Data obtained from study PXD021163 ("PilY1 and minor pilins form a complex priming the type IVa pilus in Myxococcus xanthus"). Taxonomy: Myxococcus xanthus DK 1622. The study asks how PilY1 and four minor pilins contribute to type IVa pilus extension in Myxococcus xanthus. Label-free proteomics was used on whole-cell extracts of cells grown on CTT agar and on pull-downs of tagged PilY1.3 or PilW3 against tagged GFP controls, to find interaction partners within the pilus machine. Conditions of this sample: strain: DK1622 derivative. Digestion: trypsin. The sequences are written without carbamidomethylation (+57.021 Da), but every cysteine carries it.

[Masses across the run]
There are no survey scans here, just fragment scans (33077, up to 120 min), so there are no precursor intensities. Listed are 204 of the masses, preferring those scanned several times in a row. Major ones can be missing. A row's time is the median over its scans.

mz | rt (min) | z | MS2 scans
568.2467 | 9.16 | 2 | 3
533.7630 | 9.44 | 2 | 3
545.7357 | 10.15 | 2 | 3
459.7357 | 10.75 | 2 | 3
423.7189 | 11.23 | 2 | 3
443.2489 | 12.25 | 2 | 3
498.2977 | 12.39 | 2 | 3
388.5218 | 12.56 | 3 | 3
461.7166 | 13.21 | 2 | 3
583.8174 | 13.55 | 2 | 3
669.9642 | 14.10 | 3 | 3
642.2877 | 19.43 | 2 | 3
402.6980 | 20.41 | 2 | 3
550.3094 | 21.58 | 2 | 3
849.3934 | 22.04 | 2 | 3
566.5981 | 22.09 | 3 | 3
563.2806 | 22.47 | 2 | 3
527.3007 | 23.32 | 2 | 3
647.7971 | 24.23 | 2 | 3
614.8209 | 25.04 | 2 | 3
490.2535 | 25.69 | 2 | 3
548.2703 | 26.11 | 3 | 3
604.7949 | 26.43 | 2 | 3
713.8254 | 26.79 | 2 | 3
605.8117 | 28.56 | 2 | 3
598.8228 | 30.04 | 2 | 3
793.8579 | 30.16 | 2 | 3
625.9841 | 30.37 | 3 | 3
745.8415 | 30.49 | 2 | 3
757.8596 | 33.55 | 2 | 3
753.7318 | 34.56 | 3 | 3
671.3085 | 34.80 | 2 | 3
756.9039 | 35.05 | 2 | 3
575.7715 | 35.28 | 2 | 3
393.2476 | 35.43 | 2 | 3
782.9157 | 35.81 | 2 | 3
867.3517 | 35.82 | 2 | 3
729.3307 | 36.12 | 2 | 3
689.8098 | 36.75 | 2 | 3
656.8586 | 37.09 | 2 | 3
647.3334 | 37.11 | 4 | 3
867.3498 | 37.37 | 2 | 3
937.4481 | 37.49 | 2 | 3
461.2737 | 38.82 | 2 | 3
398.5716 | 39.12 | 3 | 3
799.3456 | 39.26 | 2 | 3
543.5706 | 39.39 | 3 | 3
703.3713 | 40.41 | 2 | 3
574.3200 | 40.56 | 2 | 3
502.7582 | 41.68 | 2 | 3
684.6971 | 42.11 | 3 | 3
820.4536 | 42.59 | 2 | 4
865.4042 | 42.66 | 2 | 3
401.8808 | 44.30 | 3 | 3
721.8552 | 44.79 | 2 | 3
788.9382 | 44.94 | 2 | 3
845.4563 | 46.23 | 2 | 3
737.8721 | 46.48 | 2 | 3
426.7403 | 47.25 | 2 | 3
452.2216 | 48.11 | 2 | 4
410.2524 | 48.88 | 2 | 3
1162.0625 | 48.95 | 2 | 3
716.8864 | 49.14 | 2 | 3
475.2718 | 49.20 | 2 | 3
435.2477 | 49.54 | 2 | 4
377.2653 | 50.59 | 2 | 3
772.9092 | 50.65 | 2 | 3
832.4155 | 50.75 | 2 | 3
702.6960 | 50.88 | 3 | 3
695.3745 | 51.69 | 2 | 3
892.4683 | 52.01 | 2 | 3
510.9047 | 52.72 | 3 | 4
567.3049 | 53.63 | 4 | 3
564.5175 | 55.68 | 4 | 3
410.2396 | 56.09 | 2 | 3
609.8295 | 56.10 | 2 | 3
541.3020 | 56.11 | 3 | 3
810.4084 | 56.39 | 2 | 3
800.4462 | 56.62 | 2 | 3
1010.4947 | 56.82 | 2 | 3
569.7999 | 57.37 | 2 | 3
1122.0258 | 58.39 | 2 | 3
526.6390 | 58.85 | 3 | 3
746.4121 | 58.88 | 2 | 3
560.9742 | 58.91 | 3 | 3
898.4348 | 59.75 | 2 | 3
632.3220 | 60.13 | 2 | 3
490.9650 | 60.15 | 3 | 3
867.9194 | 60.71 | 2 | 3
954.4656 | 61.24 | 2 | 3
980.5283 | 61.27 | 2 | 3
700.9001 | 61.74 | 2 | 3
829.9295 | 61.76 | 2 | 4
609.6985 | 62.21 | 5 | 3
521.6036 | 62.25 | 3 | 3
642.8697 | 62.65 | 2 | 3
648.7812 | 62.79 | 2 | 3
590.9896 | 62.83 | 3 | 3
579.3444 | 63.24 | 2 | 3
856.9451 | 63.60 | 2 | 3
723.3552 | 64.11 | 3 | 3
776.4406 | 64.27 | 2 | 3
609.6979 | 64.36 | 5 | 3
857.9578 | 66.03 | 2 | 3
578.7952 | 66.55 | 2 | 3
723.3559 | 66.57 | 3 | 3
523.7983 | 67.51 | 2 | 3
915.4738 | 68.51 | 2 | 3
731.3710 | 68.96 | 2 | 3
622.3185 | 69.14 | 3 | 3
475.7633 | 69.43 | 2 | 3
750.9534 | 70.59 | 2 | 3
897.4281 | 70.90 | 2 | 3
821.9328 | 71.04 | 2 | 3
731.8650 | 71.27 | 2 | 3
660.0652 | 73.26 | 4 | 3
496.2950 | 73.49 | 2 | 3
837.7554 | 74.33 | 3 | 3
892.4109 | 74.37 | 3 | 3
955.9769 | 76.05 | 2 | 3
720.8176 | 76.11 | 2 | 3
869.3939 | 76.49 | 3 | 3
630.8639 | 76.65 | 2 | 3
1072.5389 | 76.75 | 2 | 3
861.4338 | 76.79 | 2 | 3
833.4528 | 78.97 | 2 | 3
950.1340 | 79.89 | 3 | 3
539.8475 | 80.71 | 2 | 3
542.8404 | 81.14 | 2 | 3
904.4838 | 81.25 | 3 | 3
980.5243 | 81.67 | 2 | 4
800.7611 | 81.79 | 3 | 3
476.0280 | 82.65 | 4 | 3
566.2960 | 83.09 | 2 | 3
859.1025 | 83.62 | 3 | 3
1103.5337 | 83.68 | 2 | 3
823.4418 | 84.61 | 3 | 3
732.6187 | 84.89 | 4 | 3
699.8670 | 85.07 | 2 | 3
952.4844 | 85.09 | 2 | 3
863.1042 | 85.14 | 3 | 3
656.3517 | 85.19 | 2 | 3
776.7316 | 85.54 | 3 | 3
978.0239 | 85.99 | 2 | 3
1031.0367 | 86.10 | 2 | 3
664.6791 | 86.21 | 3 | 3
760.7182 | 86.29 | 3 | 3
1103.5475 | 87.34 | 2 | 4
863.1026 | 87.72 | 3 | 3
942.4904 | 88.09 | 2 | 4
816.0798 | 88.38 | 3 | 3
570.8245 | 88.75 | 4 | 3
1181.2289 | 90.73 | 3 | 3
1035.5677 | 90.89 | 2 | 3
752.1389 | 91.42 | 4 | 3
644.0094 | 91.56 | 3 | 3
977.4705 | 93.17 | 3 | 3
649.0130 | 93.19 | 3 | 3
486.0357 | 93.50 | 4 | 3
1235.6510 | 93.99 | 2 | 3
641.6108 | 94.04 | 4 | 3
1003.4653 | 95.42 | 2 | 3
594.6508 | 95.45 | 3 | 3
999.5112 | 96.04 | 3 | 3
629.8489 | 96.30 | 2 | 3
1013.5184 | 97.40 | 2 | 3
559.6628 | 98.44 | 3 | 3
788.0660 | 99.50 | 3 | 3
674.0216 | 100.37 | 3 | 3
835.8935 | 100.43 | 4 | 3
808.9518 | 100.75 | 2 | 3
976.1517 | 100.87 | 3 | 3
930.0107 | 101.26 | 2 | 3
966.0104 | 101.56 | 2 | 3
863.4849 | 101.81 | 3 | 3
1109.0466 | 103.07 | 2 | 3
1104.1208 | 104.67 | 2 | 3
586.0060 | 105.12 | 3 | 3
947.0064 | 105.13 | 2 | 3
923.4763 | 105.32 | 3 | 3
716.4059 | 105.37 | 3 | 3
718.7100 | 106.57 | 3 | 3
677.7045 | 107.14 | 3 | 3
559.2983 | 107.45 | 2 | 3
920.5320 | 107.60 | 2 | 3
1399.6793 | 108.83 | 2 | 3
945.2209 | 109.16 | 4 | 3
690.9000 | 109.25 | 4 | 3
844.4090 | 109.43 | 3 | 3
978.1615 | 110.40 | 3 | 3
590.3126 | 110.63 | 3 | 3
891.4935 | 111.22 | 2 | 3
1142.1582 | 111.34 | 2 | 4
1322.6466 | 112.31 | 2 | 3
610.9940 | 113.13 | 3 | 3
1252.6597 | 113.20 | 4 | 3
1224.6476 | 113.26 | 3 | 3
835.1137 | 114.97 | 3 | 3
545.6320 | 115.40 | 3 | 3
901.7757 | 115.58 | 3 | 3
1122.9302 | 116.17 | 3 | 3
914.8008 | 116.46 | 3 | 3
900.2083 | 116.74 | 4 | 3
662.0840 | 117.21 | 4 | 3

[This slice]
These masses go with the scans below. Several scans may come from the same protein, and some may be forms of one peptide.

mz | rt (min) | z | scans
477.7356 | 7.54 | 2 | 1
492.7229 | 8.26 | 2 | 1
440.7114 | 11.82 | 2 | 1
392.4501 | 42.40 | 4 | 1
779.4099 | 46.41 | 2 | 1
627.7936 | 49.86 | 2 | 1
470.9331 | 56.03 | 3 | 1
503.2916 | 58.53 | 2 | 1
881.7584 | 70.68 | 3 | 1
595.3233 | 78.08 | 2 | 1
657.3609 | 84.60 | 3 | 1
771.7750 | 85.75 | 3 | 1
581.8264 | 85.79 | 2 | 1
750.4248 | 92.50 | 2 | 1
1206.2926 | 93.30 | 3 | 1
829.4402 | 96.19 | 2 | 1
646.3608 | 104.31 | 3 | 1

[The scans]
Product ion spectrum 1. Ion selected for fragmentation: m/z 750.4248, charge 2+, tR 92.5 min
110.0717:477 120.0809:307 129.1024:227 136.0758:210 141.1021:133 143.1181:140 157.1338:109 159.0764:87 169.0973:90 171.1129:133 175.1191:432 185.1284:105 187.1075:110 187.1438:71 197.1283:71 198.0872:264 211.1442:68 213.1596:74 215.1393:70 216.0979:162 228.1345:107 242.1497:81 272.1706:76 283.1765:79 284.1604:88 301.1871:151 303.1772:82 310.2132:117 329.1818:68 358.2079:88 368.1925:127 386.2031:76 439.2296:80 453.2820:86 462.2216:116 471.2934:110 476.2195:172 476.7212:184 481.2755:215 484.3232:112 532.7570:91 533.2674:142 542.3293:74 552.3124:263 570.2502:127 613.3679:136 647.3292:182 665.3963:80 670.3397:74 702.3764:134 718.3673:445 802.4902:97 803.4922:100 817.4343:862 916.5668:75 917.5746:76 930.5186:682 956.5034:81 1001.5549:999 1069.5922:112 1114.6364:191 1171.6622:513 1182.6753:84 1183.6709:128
Hits: {"GTGLGLAIVANMVQR": "99%"}
What each peak is: 143.12 is int(GL-CO); 157.13 is int(LA-CO); 159.08 is b2; 171.11 is int(GL); 175.12 is y1; 185.13 is int(LA); 198.09 is b3-H2O; 213.16 is int(IV); 216.10 is b3; 228.13 is int(VQ); 242.15 is int(GLA); 301.19 is a4; 303.18 is y2; 329.18 is b4; 358.21 is a5; 368.19 is b5-H2O; 386.20 is b5; 481.28 is b6-H2O; 552.31 is b7-H2O; 647.33 is y5; 665.40 is b8-H2O; 718.37 is y6; 817.43 is y7; 930.52 is y8; 1001.55 is y9; 1114.64 is y10; 1171.66 is y11

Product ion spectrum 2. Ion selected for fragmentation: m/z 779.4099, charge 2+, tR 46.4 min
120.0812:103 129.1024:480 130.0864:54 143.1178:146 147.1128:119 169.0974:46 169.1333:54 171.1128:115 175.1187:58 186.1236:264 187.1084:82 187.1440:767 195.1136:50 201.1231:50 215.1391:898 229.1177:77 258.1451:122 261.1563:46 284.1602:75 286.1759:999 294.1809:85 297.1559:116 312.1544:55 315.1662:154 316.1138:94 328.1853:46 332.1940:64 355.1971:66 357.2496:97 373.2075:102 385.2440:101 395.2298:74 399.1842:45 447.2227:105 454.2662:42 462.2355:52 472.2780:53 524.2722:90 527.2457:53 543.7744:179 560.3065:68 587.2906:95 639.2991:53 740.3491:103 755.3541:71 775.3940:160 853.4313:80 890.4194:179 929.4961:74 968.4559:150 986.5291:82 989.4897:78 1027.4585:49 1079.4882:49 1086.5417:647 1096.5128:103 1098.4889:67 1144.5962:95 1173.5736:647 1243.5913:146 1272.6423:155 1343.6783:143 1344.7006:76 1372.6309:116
Hits: {"TLAVSPVDSQLDANK": "99%"}
What each peak is: 129.10 is y1-H2O; 130.09 is y1-NH3; 143.12 is int(AV-CO); 147.11 is y1; 169.10 is int(VS-H2O); 171.11 is int(AV); 187.11 is int(VS); 187.14 is a2; 201.12 is int(LD-CO); 215.14 is b2; 229.12 is int(LD); 258.15 is int(AVS); 261.16 is y2; 284.16 is int(VSP); 286.18 is b3; 312.15 is int(PVD); 315.17 is y3-NH3; 332.19 is y3; 355.20 is int(AVSP); 357.25 is a4; 385.24 is b4; 399.18 is int(SPVD); 447.22 is y4; 454.27 is b5-H2O; 472.28 is b5; 527.25 is int(PVDSQ); 543.77 is y10++; 560.31 is y5; 587.29 is y11++; 775.39 is y7; 890.42 is y8; 989.49 is y9; 1086.54 is y10; 1173.57 is y11; 1272.64 is y12; 1343.68 is y13

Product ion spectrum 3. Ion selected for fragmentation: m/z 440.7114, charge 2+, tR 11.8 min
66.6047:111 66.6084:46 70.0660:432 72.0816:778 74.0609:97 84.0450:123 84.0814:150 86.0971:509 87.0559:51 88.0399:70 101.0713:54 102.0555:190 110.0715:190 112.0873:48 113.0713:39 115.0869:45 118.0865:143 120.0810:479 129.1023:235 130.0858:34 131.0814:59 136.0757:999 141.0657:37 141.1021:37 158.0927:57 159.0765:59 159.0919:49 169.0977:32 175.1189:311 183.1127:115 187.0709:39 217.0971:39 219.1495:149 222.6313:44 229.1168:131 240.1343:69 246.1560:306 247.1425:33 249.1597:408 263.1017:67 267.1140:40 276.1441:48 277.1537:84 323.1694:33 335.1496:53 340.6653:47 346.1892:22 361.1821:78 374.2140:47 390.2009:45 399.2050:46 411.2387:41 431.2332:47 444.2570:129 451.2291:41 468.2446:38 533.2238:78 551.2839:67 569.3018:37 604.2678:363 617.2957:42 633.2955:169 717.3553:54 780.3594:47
Hits: {"YLAGDDAR": "99%"}
What each peak is: 86.10 is Imm-L/I; 88.04 is Imm-D; 112.09 is Imm-R-NH3; 136.08 is Imm-Y; 158.09 is y1-NH3; 175.12 is y1; 246.16 is y2; 249.16 is a2; 277.15 is b2; 361.18 is y3; 604.27 is y6; 717.36 is y7

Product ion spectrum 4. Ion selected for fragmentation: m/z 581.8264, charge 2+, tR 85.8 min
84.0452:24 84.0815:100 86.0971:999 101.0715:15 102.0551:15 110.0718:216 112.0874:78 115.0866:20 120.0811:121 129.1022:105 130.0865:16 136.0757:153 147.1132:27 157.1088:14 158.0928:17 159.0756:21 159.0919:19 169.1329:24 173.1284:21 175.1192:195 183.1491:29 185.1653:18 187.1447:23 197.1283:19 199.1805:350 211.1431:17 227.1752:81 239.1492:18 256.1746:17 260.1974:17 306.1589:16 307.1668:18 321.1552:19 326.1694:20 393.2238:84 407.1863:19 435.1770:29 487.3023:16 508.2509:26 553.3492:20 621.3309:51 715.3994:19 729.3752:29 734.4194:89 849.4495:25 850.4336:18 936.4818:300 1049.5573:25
Hits: {"IISDLLDFAR": "99%"}
What each peak is: 86.10 is Imm-L/I; 112.09 is Imm-R-NH3; 120.08 is Imm-F; 157.11 is y1-H2O; 158.09 is y1-NH3; 175.12 is y1; 199.18 is a2; 227.18 is b2; 393.22 is y3; 508.25 is y4; 621.33 is y5; 734.42 is y6; 849.45 is y7; 936.48 is y8; 1049.56 is y9

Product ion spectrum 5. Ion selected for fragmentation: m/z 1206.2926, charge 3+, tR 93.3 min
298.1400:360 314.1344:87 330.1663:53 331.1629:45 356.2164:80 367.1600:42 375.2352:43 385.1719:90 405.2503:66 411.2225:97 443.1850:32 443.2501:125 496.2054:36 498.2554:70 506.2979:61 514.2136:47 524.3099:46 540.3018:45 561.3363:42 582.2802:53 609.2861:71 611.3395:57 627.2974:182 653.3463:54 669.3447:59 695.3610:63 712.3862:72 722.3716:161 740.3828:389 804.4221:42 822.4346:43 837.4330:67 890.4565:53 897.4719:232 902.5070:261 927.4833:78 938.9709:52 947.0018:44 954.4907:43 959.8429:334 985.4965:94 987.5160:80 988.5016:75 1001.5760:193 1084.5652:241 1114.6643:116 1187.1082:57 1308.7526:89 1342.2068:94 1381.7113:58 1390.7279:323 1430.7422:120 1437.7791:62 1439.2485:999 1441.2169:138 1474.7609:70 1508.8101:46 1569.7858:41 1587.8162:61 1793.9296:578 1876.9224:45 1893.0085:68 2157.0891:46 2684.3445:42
Hits: {"LLESPEAPPPLTGSATYVPGMAEGHLVGGNLSVLSR": "99%"}
What each peak is: 298.14 is int(PEA); 314.13 is int(ESP); 330.17 is int(LES); 356.22 is b3; 375.24 is y3; 385.17 is int(SPEA); 405.25 is int(PPPL); 443.25 is b4; 506.30 is int(PPPLT); 540.30 is b5; 561.34 is y5; 669.34 is b6; 712.39 is a7; 722.37 is b7-H2O; 740.38 is b7; 837.43 is b8; 897.47 is y18++; 902.51 is y9; 947.00 is y19++; 1001.58 is y10; 1114.66 is y11; 1308.75 is y13; 1342.21 is y27++; 1381.71 is y28-H2O++; 1390.73 is y28++; 1430.74 is y29-NH3++; 1437.78 is y14; 1439.25 is y29++; 1474.76 is y30++; 1508.81 is y15; 1587.82 is y32++; 1793.93 is y18; 1893.01 is y19; 2157.09 is y21

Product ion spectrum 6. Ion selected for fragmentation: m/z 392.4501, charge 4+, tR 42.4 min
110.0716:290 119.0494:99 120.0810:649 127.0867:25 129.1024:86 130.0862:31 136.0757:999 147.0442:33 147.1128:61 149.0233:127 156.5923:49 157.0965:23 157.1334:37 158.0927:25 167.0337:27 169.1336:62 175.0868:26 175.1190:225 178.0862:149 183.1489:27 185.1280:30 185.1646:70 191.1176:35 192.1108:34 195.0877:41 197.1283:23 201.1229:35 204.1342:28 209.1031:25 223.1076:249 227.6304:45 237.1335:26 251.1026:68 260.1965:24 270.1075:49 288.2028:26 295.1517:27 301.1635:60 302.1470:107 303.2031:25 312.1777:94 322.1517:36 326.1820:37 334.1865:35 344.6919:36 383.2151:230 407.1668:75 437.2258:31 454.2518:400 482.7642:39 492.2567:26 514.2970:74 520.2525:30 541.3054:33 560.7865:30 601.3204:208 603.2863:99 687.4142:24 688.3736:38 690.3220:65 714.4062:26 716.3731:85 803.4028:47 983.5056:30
Hits: {"YSPVHGPDIFAAHR": "99%"}
What each peak is: 110.07 is Imm-H; 120.08 is Imm-F; 136.08 is Imm-Y; 156.59 is y2++; 158.09 is y1-NH3; 169.13 is int(PV-CO); 175.12 is y1; 192.11 is y3++; 195.09 is int(HG); 197.13 is int(PV); 209.10 is int(AH); 223.11 is a2; 227.63 is y4++; 237.13 is int(VH); 251.10 is b2; 270.11 is int(GPD); 295.15 is y2-NH3; 301.16 is y5++; 312.18 is y2; 334.19 is int(PVH); 383.22 is y3; 407.17 is int(HGPD); 437.23 is y4-NH3; 454.25 is y4; 492.26 is y9++; 560.79 is y10++; 601.32 is y5; 603.29 is int(PVHGPD); 714.41 is y6; 983.51 is y9

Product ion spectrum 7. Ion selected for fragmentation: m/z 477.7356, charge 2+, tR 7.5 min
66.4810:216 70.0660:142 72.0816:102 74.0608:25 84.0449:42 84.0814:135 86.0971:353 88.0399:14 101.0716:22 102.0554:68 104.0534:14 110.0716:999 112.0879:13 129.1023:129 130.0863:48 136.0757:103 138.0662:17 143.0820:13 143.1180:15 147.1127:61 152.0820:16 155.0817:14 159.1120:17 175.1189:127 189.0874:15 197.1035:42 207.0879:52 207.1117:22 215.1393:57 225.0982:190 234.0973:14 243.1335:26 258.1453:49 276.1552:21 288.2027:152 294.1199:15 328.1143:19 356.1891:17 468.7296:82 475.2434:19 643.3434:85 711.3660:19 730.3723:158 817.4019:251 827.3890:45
Hits: {"HSSPEEIR": "99%"}
What each peak is: 70.07 is Imm-P; 84.04 is Imm-E-H2O; 86.10 is Imm-L/I; 102.06 is Imm-E; 110.07 is Imm-H; 112.09 is Imm-R-NH3; 175.12 is y1; 197.10 is a2; 207.09 is b2-H2O; 215.14 is int(EI-CO); 225.10 is b2; 243.13 is int(EI); 288.20 is y2; 294.12 is b3-H2O; 468.73 is precursor-H2O++; 643.34 is y5; 730.37 is y6; 817.40 is y7

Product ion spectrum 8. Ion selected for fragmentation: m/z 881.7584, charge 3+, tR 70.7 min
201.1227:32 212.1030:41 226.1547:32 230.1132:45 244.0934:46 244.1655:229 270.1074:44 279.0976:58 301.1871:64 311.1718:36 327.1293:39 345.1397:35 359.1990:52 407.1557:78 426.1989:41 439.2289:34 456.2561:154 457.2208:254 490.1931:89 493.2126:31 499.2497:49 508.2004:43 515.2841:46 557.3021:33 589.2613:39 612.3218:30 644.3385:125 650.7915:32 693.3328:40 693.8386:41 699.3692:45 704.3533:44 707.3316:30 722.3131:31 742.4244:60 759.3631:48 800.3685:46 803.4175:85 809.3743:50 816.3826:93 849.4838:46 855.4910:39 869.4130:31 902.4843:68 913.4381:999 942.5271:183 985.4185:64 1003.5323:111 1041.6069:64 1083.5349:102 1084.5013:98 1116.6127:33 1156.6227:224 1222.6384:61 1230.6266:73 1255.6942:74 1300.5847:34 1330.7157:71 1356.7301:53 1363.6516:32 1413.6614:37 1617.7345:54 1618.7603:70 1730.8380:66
Hits: {"LGTGTFAPHGCGSGLFGIPGDSTPPSR": "90%"}
What each peak is: 244.17 is a3; 270.11 is int(PGD); 311.17 is b4-H2O; 359.20 is y3; 439.23 is y4-NH3; 456.26 is y4; 457.22 is y9++; 557.30 is y5; 644.34 is y6; 650.79 is b14++; 707.33 is b15++; 759.36 is y7; 800.37 is b17-H2O++; 809.37 is b17++; 816.38 is y8; 913.44 is y9; 1083.53 is y11; 1230.63 is y12; 1300.58 is b14; 1413.66 is b15; 1617.73 is b17; 1730.84 is b18

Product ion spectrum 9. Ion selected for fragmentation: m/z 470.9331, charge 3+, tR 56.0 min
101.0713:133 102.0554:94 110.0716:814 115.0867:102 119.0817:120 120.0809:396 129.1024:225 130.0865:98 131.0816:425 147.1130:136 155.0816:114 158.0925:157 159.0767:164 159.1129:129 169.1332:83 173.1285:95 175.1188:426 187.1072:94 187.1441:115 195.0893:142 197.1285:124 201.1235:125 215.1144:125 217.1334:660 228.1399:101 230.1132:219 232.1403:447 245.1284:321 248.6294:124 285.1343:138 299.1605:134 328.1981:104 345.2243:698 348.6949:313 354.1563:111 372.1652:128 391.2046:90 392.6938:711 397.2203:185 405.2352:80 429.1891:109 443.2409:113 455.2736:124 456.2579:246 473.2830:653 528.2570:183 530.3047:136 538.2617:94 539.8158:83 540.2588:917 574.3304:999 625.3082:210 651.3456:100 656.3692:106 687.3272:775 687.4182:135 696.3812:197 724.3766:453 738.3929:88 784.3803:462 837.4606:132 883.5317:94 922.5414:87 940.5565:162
Hits: {"VSFHGPVLTQLGR": "99%"}
What each peak is: 101.07 is Imm-Q; 110.07 is Imm-H; 120.08 is Imm-F; 155.08 is int(GP); 158.09 is y1-NH3; 159.11 is a2; 169.13 is int(PV-CO); 175.12 is y1; 187.11 is b2; 195.09 is int(HG); 197.13 is int(PV); 215.11 is y2-NH3; 230.11 is int(TQ); 232.14 is y2; 285.13 is int(FH); 328.20 is y3-NH3; 345.22 is y3; 354.16 is int(SFH-H2O); 372.17 is int(SFH); 429.19 is int(SFHG); 455.27 is y4-H2O; 456.26 is y4-NH3; 473.28 is y4; 528.26 is b5; 530.30 is y10-H2O++; 574.33 is y5; 625.31 is b6; 687.42 is y6; 696.38 is a7; 724.38 is b7; 837.46 is b8; 883.53 is y8; 922.54 is y9-H2O; 940.56 is y9

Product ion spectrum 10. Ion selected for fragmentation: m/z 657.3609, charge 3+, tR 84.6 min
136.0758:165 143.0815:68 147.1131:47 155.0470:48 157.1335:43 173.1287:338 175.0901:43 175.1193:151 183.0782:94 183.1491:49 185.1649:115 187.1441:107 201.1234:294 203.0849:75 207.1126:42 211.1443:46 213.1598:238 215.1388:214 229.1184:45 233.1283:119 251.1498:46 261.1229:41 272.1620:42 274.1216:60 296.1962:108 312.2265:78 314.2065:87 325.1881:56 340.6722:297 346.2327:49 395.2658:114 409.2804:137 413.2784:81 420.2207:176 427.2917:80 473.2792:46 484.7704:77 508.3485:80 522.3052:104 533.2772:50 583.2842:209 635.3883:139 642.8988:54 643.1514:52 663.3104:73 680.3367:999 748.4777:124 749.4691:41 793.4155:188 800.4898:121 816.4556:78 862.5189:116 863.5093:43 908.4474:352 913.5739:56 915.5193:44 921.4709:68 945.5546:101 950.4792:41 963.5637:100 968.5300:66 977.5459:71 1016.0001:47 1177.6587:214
Hits: {"SLALHLLNTVDIPYGTSR": "99%"}
What each peak is: 136.08 is Imm-Y; 173.13 is a2; 175.12 is y1; 183.15 is int(IP-CO); 201.12 is b2; 211.14 is int(IP); 229.12 is int(DI); 233.13 is int(PY-CO); 251.15 is int(LH); 261.12 is int(PY); 272.16 is b3; 340.67 is y6++; 420.22 is y4; 473.28 is b9-H2O++; 522.31 is b5; 583.28 is y5; 635.39 is b6; 663.31 is y6-NH3; 680.34 is y6; 748.48 is b7; 793.42 is y7; 862.52 is b8; 908.45 is y8; 945.55 is b9-H2O; 963.56 is b9; 1177.66 is b11

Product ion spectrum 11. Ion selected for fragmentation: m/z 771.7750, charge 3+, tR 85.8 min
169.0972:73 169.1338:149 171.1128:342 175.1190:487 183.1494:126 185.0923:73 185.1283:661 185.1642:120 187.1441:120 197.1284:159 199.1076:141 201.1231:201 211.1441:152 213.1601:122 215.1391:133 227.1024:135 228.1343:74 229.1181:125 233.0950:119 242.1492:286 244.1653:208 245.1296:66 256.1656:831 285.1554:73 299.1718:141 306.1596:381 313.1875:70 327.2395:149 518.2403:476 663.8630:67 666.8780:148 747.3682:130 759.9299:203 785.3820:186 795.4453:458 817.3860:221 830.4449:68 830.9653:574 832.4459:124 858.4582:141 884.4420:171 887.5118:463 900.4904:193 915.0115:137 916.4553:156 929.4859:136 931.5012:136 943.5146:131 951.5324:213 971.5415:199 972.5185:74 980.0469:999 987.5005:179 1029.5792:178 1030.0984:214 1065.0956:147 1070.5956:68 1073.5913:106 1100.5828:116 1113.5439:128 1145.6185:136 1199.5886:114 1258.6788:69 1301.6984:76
Hits: {"LAAVGQLAASVGHELRNPLAAVR": "90%"}
What each peak is: 171.11 is int(AV); 175.12 is y1; 183.15 is int(PL-CO); 185.13 is b2; 211.14 is int(PL); 228.13 is int(AVG); 242.15 is int(QL); 256.17 is b3; 285.16 is int(VGQ); 299.17 is int(GQL); 313.19 is int(QLA); 666.88 is y12++; 759.93 is y14++; 795.45 is y15++; 830.97 is y16++; 887.51 is y17++; 951.53 is y18++; 971.54 is y19-NH3++; 980.05 is y19++; 1029.58 is y20++; 1065.10 is y21++

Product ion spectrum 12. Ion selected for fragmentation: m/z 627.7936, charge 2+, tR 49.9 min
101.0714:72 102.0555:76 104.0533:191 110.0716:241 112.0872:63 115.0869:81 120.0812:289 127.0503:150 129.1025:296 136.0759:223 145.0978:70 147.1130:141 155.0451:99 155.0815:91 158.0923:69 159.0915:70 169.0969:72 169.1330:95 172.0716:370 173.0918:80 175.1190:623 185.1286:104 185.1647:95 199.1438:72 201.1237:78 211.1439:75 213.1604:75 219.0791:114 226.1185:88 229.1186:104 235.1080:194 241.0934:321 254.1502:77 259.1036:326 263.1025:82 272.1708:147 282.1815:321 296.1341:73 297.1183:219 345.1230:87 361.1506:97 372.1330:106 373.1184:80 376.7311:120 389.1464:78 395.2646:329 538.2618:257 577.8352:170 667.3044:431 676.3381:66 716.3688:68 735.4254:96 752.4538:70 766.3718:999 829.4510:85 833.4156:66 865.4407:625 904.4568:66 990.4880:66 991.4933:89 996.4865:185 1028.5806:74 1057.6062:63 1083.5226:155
Hits: {"GNSMVVEFTDR": "99%"}
What each peak is: 102.06 is Imm-E; 104.05 is Imm-M; 112.09 is Imm-R-NH3; 120.08 is Imm-F; 155.05 is b2-NH3; 158.09 is y1-NH3; 172.07 is b2; 175.12 is y1; 199.14 is int(VV); 201.12 is int(VE-CO); 219.08 is int(SM); 229.12 is int(VE); 241.09 is b3-H2O; 259.10 is b3; 372.13 is b4-H2O; 373.12 is b4-NH3; 538.26 is y4; 667.30 is y5; 766.37 is y6; 865.44 is y7; 996.49 is y8; 1083.52 is y9

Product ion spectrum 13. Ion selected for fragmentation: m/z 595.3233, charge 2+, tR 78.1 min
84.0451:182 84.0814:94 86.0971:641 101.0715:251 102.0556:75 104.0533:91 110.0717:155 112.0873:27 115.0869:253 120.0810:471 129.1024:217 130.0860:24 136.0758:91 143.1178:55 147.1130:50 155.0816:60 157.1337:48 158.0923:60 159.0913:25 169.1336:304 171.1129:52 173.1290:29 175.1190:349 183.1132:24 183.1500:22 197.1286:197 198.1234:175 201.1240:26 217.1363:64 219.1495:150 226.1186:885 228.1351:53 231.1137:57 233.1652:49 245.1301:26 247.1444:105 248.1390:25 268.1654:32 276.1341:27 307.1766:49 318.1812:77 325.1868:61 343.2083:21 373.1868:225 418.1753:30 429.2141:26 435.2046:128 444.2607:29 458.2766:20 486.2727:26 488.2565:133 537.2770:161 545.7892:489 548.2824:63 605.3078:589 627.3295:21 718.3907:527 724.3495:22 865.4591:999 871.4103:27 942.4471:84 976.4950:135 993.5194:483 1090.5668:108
Hits: {"VPQFLGLMER": "99%"}
What each peak is: 84.05 is Imm-E-H2O; 86.10 is Imm-L/I; 101.07 is Imm-Q; 102.06 is Imm-E; 104.05 is Imm-M; 112.09 is Imm-R-NH3; 120.08 is Imm-F; 143.12 is int(LG-CO); 158.09 is y1-NH3; 169.13 is a2; 171.11 is int(LG); 175.12 is y1; 197.13 is b2; 198.12 is int(PQ-CO); 217.14 is int(LM-CO); 226.12 is int(PQ); 245.13 is int(LM); 248.14 is int(QF-CO); 276.13 is int(QF); 307.18 is b3-H2O; 318.18 is int(FLG); 325.19 is b3; 373.19 is int(PQF); 418.18 is y3-NH3; 435.20 is y3; 486.27 is int(PQFL); 488.26 is y8-H2O++; 537.28 is y9-NH3++; 545.79 is y9++; 548.28 is y4; 605.31 is y5; 718.39 is y6; 865.46 is y7; 976.50 is y8-NH3; 993.52 is y8; 1090.57 is y9

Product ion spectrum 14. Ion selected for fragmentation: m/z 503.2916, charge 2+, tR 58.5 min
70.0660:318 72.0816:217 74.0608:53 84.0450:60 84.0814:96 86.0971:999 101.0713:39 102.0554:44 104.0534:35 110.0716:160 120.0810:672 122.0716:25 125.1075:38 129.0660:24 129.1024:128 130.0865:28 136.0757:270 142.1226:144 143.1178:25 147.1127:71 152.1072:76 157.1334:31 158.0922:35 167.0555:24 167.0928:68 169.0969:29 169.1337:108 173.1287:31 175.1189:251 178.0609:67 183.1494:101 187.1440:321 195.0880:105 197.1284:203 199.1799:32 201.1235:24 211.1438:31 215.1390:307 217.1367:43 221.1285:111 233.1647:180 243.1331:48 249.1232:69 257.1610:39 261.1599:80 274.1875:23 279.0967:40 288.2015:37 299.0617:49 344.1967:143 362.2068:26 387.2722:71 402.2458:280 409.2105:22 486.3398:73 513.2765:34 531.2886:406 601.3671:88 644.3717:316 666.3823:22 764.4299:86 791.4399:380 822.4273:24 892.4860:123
Hits: {"LTFLEGAVR": "99%"}
What each peak is: 72.08 is Imm-V; 74.06 is Imm-T; 84.05 is Imm-E-H2O; 86.10 is Imm-L/I; 101.07 is int(GA-CO); 102.06 is Imm-E; 120.08 is Imm-F; 129.07 is int(GA); 158.09 is y1-NH3; 175.12 is y1; 187.14 is a2; 197.13 is b2-H2O; 215.14 is b2; 221.13 is int(TF-CO); 233.16 is int(FL-CO); 249.12 is int(TF); 257.16 is y2-NH3; 261.16 is int(FL); 274.19 is y2; 344.20 is b3-H2O; 362.21 is b3; 402.25 is y4; 513.28 is y5-H2O; 531.29 is y5; 644.37 is y6; 791.44 is y7; 892.49 is y8
Probably mixed in: ELYDVVLR (2+), giving 243.13 is b2; 288.20 is y2; 387.27 is y3; 486.34 is y4; 601.37 is y5; 764.43 is y6

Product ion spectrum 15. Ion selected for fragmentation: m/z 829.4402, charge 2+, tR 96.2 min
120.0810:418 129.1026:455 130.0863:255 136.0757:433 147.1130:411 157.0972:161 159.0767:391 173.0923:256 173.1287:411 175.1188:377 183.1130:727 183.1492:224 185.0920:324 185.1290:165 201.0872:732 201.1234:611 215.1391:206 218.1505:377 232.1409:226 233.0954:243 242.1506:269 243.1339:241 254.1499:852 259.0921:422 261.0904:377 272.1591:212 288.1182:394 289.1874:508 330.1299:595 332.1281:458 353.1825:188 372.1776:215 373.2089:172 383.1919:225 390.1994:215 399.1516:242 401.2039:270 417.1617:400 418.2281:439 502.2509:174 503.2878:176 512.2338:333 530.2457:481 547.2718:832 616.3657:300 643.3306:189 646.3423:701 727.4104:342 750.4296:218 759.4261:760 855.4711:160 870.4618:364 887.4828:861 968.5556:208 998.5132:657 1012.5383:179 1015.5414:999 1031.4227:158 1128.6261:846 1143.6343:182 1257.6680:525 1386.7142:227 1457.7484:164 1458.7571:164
Hits: {"LSAEELQQLVEEAAK": "99%"}
What each peak is: 129.10 is y1-H2O; 130.09 is y1-NH3; 147.11 is y1; 159.08 is int(SA); 173.09 is int(AE-CO); 173.13 is a2; 183.11 is b2-H2O; 201.09 is int(AE); 201.12 is b2; 215.14 is int(EL-CO); 218.15 is y2; 242.15 is int(LQ); 243.13 is int(EL); 254.15 is b3-H2O; 259.09 is int(EE); 272.16 is b3; 288.12 is int(SAE); 289.19 is y3; 330.13 is int(AEE); 372.18 is int(EEL); 373.21 is a4; 383.19 is b4-H2O; 401.20 is b4; 417.16 is int(SAEE); 418.23 is y4; 502.25 is a5; 512.23 is b5-H2O; 530.25 is b5; 547.27 is y5; 643.33 is b6; 646.34 is y6; 759.43 is y7; 870.46 is y8-NH3; 887.48 is y8; 998.51 is y9-NH3; 1012.54 is b9; 1015.54 is y9; 1128.63 is y10; 1257.67 is y11; 1386.71 is y12; 1457.75 is y13; 1458.76 is y13 M+1

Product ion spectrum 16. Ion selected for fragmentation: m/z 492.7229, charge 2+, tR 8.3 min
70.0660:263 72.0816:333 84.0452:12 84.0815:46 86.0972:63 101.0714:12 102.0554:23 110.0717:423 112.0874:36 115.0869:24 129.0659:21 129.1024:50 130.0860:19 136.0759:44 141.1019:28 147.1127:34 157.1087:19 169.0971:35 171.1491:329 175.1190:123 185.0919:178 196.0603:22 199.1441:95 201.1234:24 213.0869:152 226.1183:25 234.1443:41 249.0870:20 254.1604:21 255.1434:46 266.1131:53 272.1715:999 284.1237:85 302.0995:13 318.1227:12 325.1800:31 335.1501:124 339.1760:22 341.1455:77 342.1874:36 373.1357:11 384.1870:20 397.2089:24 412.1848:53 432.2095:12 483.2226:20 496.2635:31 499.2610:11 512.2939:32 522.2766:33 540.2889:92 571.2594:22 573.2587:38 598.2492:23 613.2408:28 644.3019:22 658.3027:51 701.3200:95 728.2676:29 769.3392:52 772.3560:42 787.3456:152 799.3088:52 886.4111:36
Hits: {"DPAGAADDPR": "99%"}
What each peak is: 70.07 is Imm-P; 101.07 is int(AG-CO); 112.09 is Imm-R-NH3; 129.07 is int(AG); 141.10 is int(PA-CO); 157.11 is y1-H2O; 169.10 is int(PA); 175.12 is y1; 185.09 is a2; 213.09 is b2; 226.12 is int(PAG); 254.16 is y2-H2O; 255.14 is y2-NH3; 266.11 is b3-H2O; 272.17 is y2; 284.12 is b3; 302.10 is int(ADD); 341.15 is b4; 373.14 is int(AADD); 384.19 is a5; 412.18 is b5; 483.22 is b6; 573.26 is y5; 598.25 is b7; 644.30 is y6; 701.32 is y7; 772.36 is y8
Probably mixed in: VVESSSYSK (2+), giving 147.11 is y1; 199.14 is b2; 234.14 is y2; 397.21 is y3; 658.30 is y6; 787.35 is y7; 886.41 is y8

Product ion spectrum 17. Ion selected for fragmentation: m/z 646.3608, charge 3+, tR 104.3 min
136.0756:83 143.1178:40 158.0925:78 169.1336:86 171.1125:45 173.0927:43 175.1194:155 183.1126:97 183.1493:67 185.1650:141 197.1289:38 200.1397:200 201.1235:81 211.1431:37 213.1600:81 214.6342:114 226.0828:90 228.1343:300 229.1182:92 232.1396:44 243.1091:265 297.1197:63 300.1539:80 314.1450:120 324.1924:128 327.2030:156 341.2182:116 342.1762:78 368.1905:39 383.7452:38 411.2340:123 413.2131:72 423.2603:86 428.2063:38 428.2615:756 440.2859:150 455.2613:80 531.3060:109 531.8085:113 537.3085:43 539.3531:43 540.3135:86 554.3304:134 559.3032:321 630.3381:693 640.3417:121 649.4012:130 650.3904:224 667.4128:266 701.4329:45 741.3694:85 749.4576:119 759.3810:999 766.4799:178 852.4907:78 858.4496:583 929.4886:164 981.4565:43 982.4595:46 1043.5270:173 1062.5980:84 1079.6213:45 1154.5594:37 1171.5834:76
Hits: {"QVLVNLVQNAVEAMPVGR": "99%"}
What each peak is: 143.12 is int(AV-CO); 158.09 is y1-NH3; 169.13 is int(PV-CO); 171.11 is int(AV); 175.12 is y1; 185.17 is int(VL-CO); 197.13 is int(PV); 200.14 is a2; 201.12 is int(VE-CO); 213.16 is int(VL); 214.63 is y4++; 228.13 is b2; 229.12 is int(VE); 232.14 is y2; 243.11 is int(QN); 300.15 is int(AVE); 314.15 is int(QNA); 324.19 is b3-NH3; 327.20 is int(LVN); 341.22 is b3; 342.18 is int(VQN); 411.23 is y4-NH3; 413.21 is int(VQNA); 423.26 is b4-NH3; 428.26 is y4; 440.29 is b4; 455.26 is int(NLVQ); 554.33 is b5; 559.30 is y5; 630.34 is y6; 649.40 is b6-H2O; 650.39 is b6-NH3; 667.41 is b6; 741.37 is y7-H2O; 749.46 is b7-NH3; 759.38 is y7; 766.48 is b7; 858.45 is y8; 929.49 is y9; 1043.53 is y10; 1062.60 is b10-NH3; 1079.62 is b10; 1154.56 is y11-NH3; 1171.58 is y11

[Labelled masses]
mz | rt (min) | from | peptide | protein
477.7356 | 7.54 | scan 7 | HSSPEEIR | CBS/transporter associated domain protein (Q1D316)
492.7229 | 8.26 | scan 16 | DPAGAADDPR | histidine kinase (Q1DF44)
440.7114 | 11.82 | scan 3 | YLAGDDAR | LD-carboxypeptidase family protein (Q1DB19)
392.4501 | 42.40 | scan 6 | YSPVHGPDIFAAHR | LD-carboxypeptidase family protein (Q1DB19)
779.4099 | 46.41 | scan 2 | TLAVSPVDSQLDANK | Choloylglycine hydrolase family protein (Q1D1B9)
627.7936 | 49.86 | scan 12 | GNSMVVEFTDR | Choloylglycine hydrolase family protein (Q1D1B9)
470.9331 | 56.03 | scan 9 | VSFHGPVLTQLGR | LD-carboxypeptidase family protein (Q1DB19)
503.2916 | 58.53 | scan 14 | LTFLEGAVR | LD-carboxypeptidase family protein (Q1DB19)
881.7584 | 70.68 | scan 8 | LGTGTFAPHGCGSGLFGIPGDSTPPSR | Choloylglycine hydrolase family protein (Q1D1B9)
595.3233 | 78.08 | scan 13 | VPQFLGLMER | histidine kinase (Q1DF44)
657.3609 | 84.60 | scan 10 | SLALHLLNTVDIPYGTSR | Choloylglycine hydrolase family protein (Q1D1B9)
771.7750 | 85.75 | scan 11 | LAAVGQLAASVGHELRNPLAAVR | histidine kinase (Q1DF44)
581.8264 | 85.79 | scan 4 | IISDLLDFAR | histidine kinase (Q1DF44)
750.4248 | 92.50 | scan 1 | GTGLGLAIVANMVQR | histidine kinase (Q1DF44)
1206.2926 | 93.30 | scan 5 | LLESPEAPPPLTGSATYVPGMAEGHLVGGNLSVLSR | LD-carboxypeptidase family protein (Q1DB19)
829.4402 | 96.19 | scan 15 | LSAEELQQLVEEAAK | CBS/transporter associated domain protein (Q1D316)
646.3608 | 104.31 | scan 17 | QVLVNLVQNAVEAMPVGR | histidine kinase (Q1DF44)

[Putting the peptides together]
- Scans 1, 4, 11, 13, 16 and 17: 6 peptides of histidine kinase (MXAN_0459, Q1DF44). These scans cover residues 241-263, 276-295, 303-312, 362-379 and 425-439 of its 469 residues.
- Scans 2, 8, 10 and 12: 4 peptides of Choloylglycine hydrolase family protein (MXAN_5407, Q1D1B9). These scans cover residues 156-166, 219-245, 267-284 and 338-352 of its 356 residues.
- Scans 3, 5, 6, 9 and 14: 5 peptides of LD-carboxypeptidase family protein (MXAN_1910, Q1DB19). These scans cover residues 44-65, 127-139, 151-186 and 294-302 of its 303 residues.
- Scans 7 and 15: 2 peptides of CBS/transporter associated domain protein (MXAN_4795, Q1D316). These scans cover residues 168-182 and 221-228 of its 427 residues.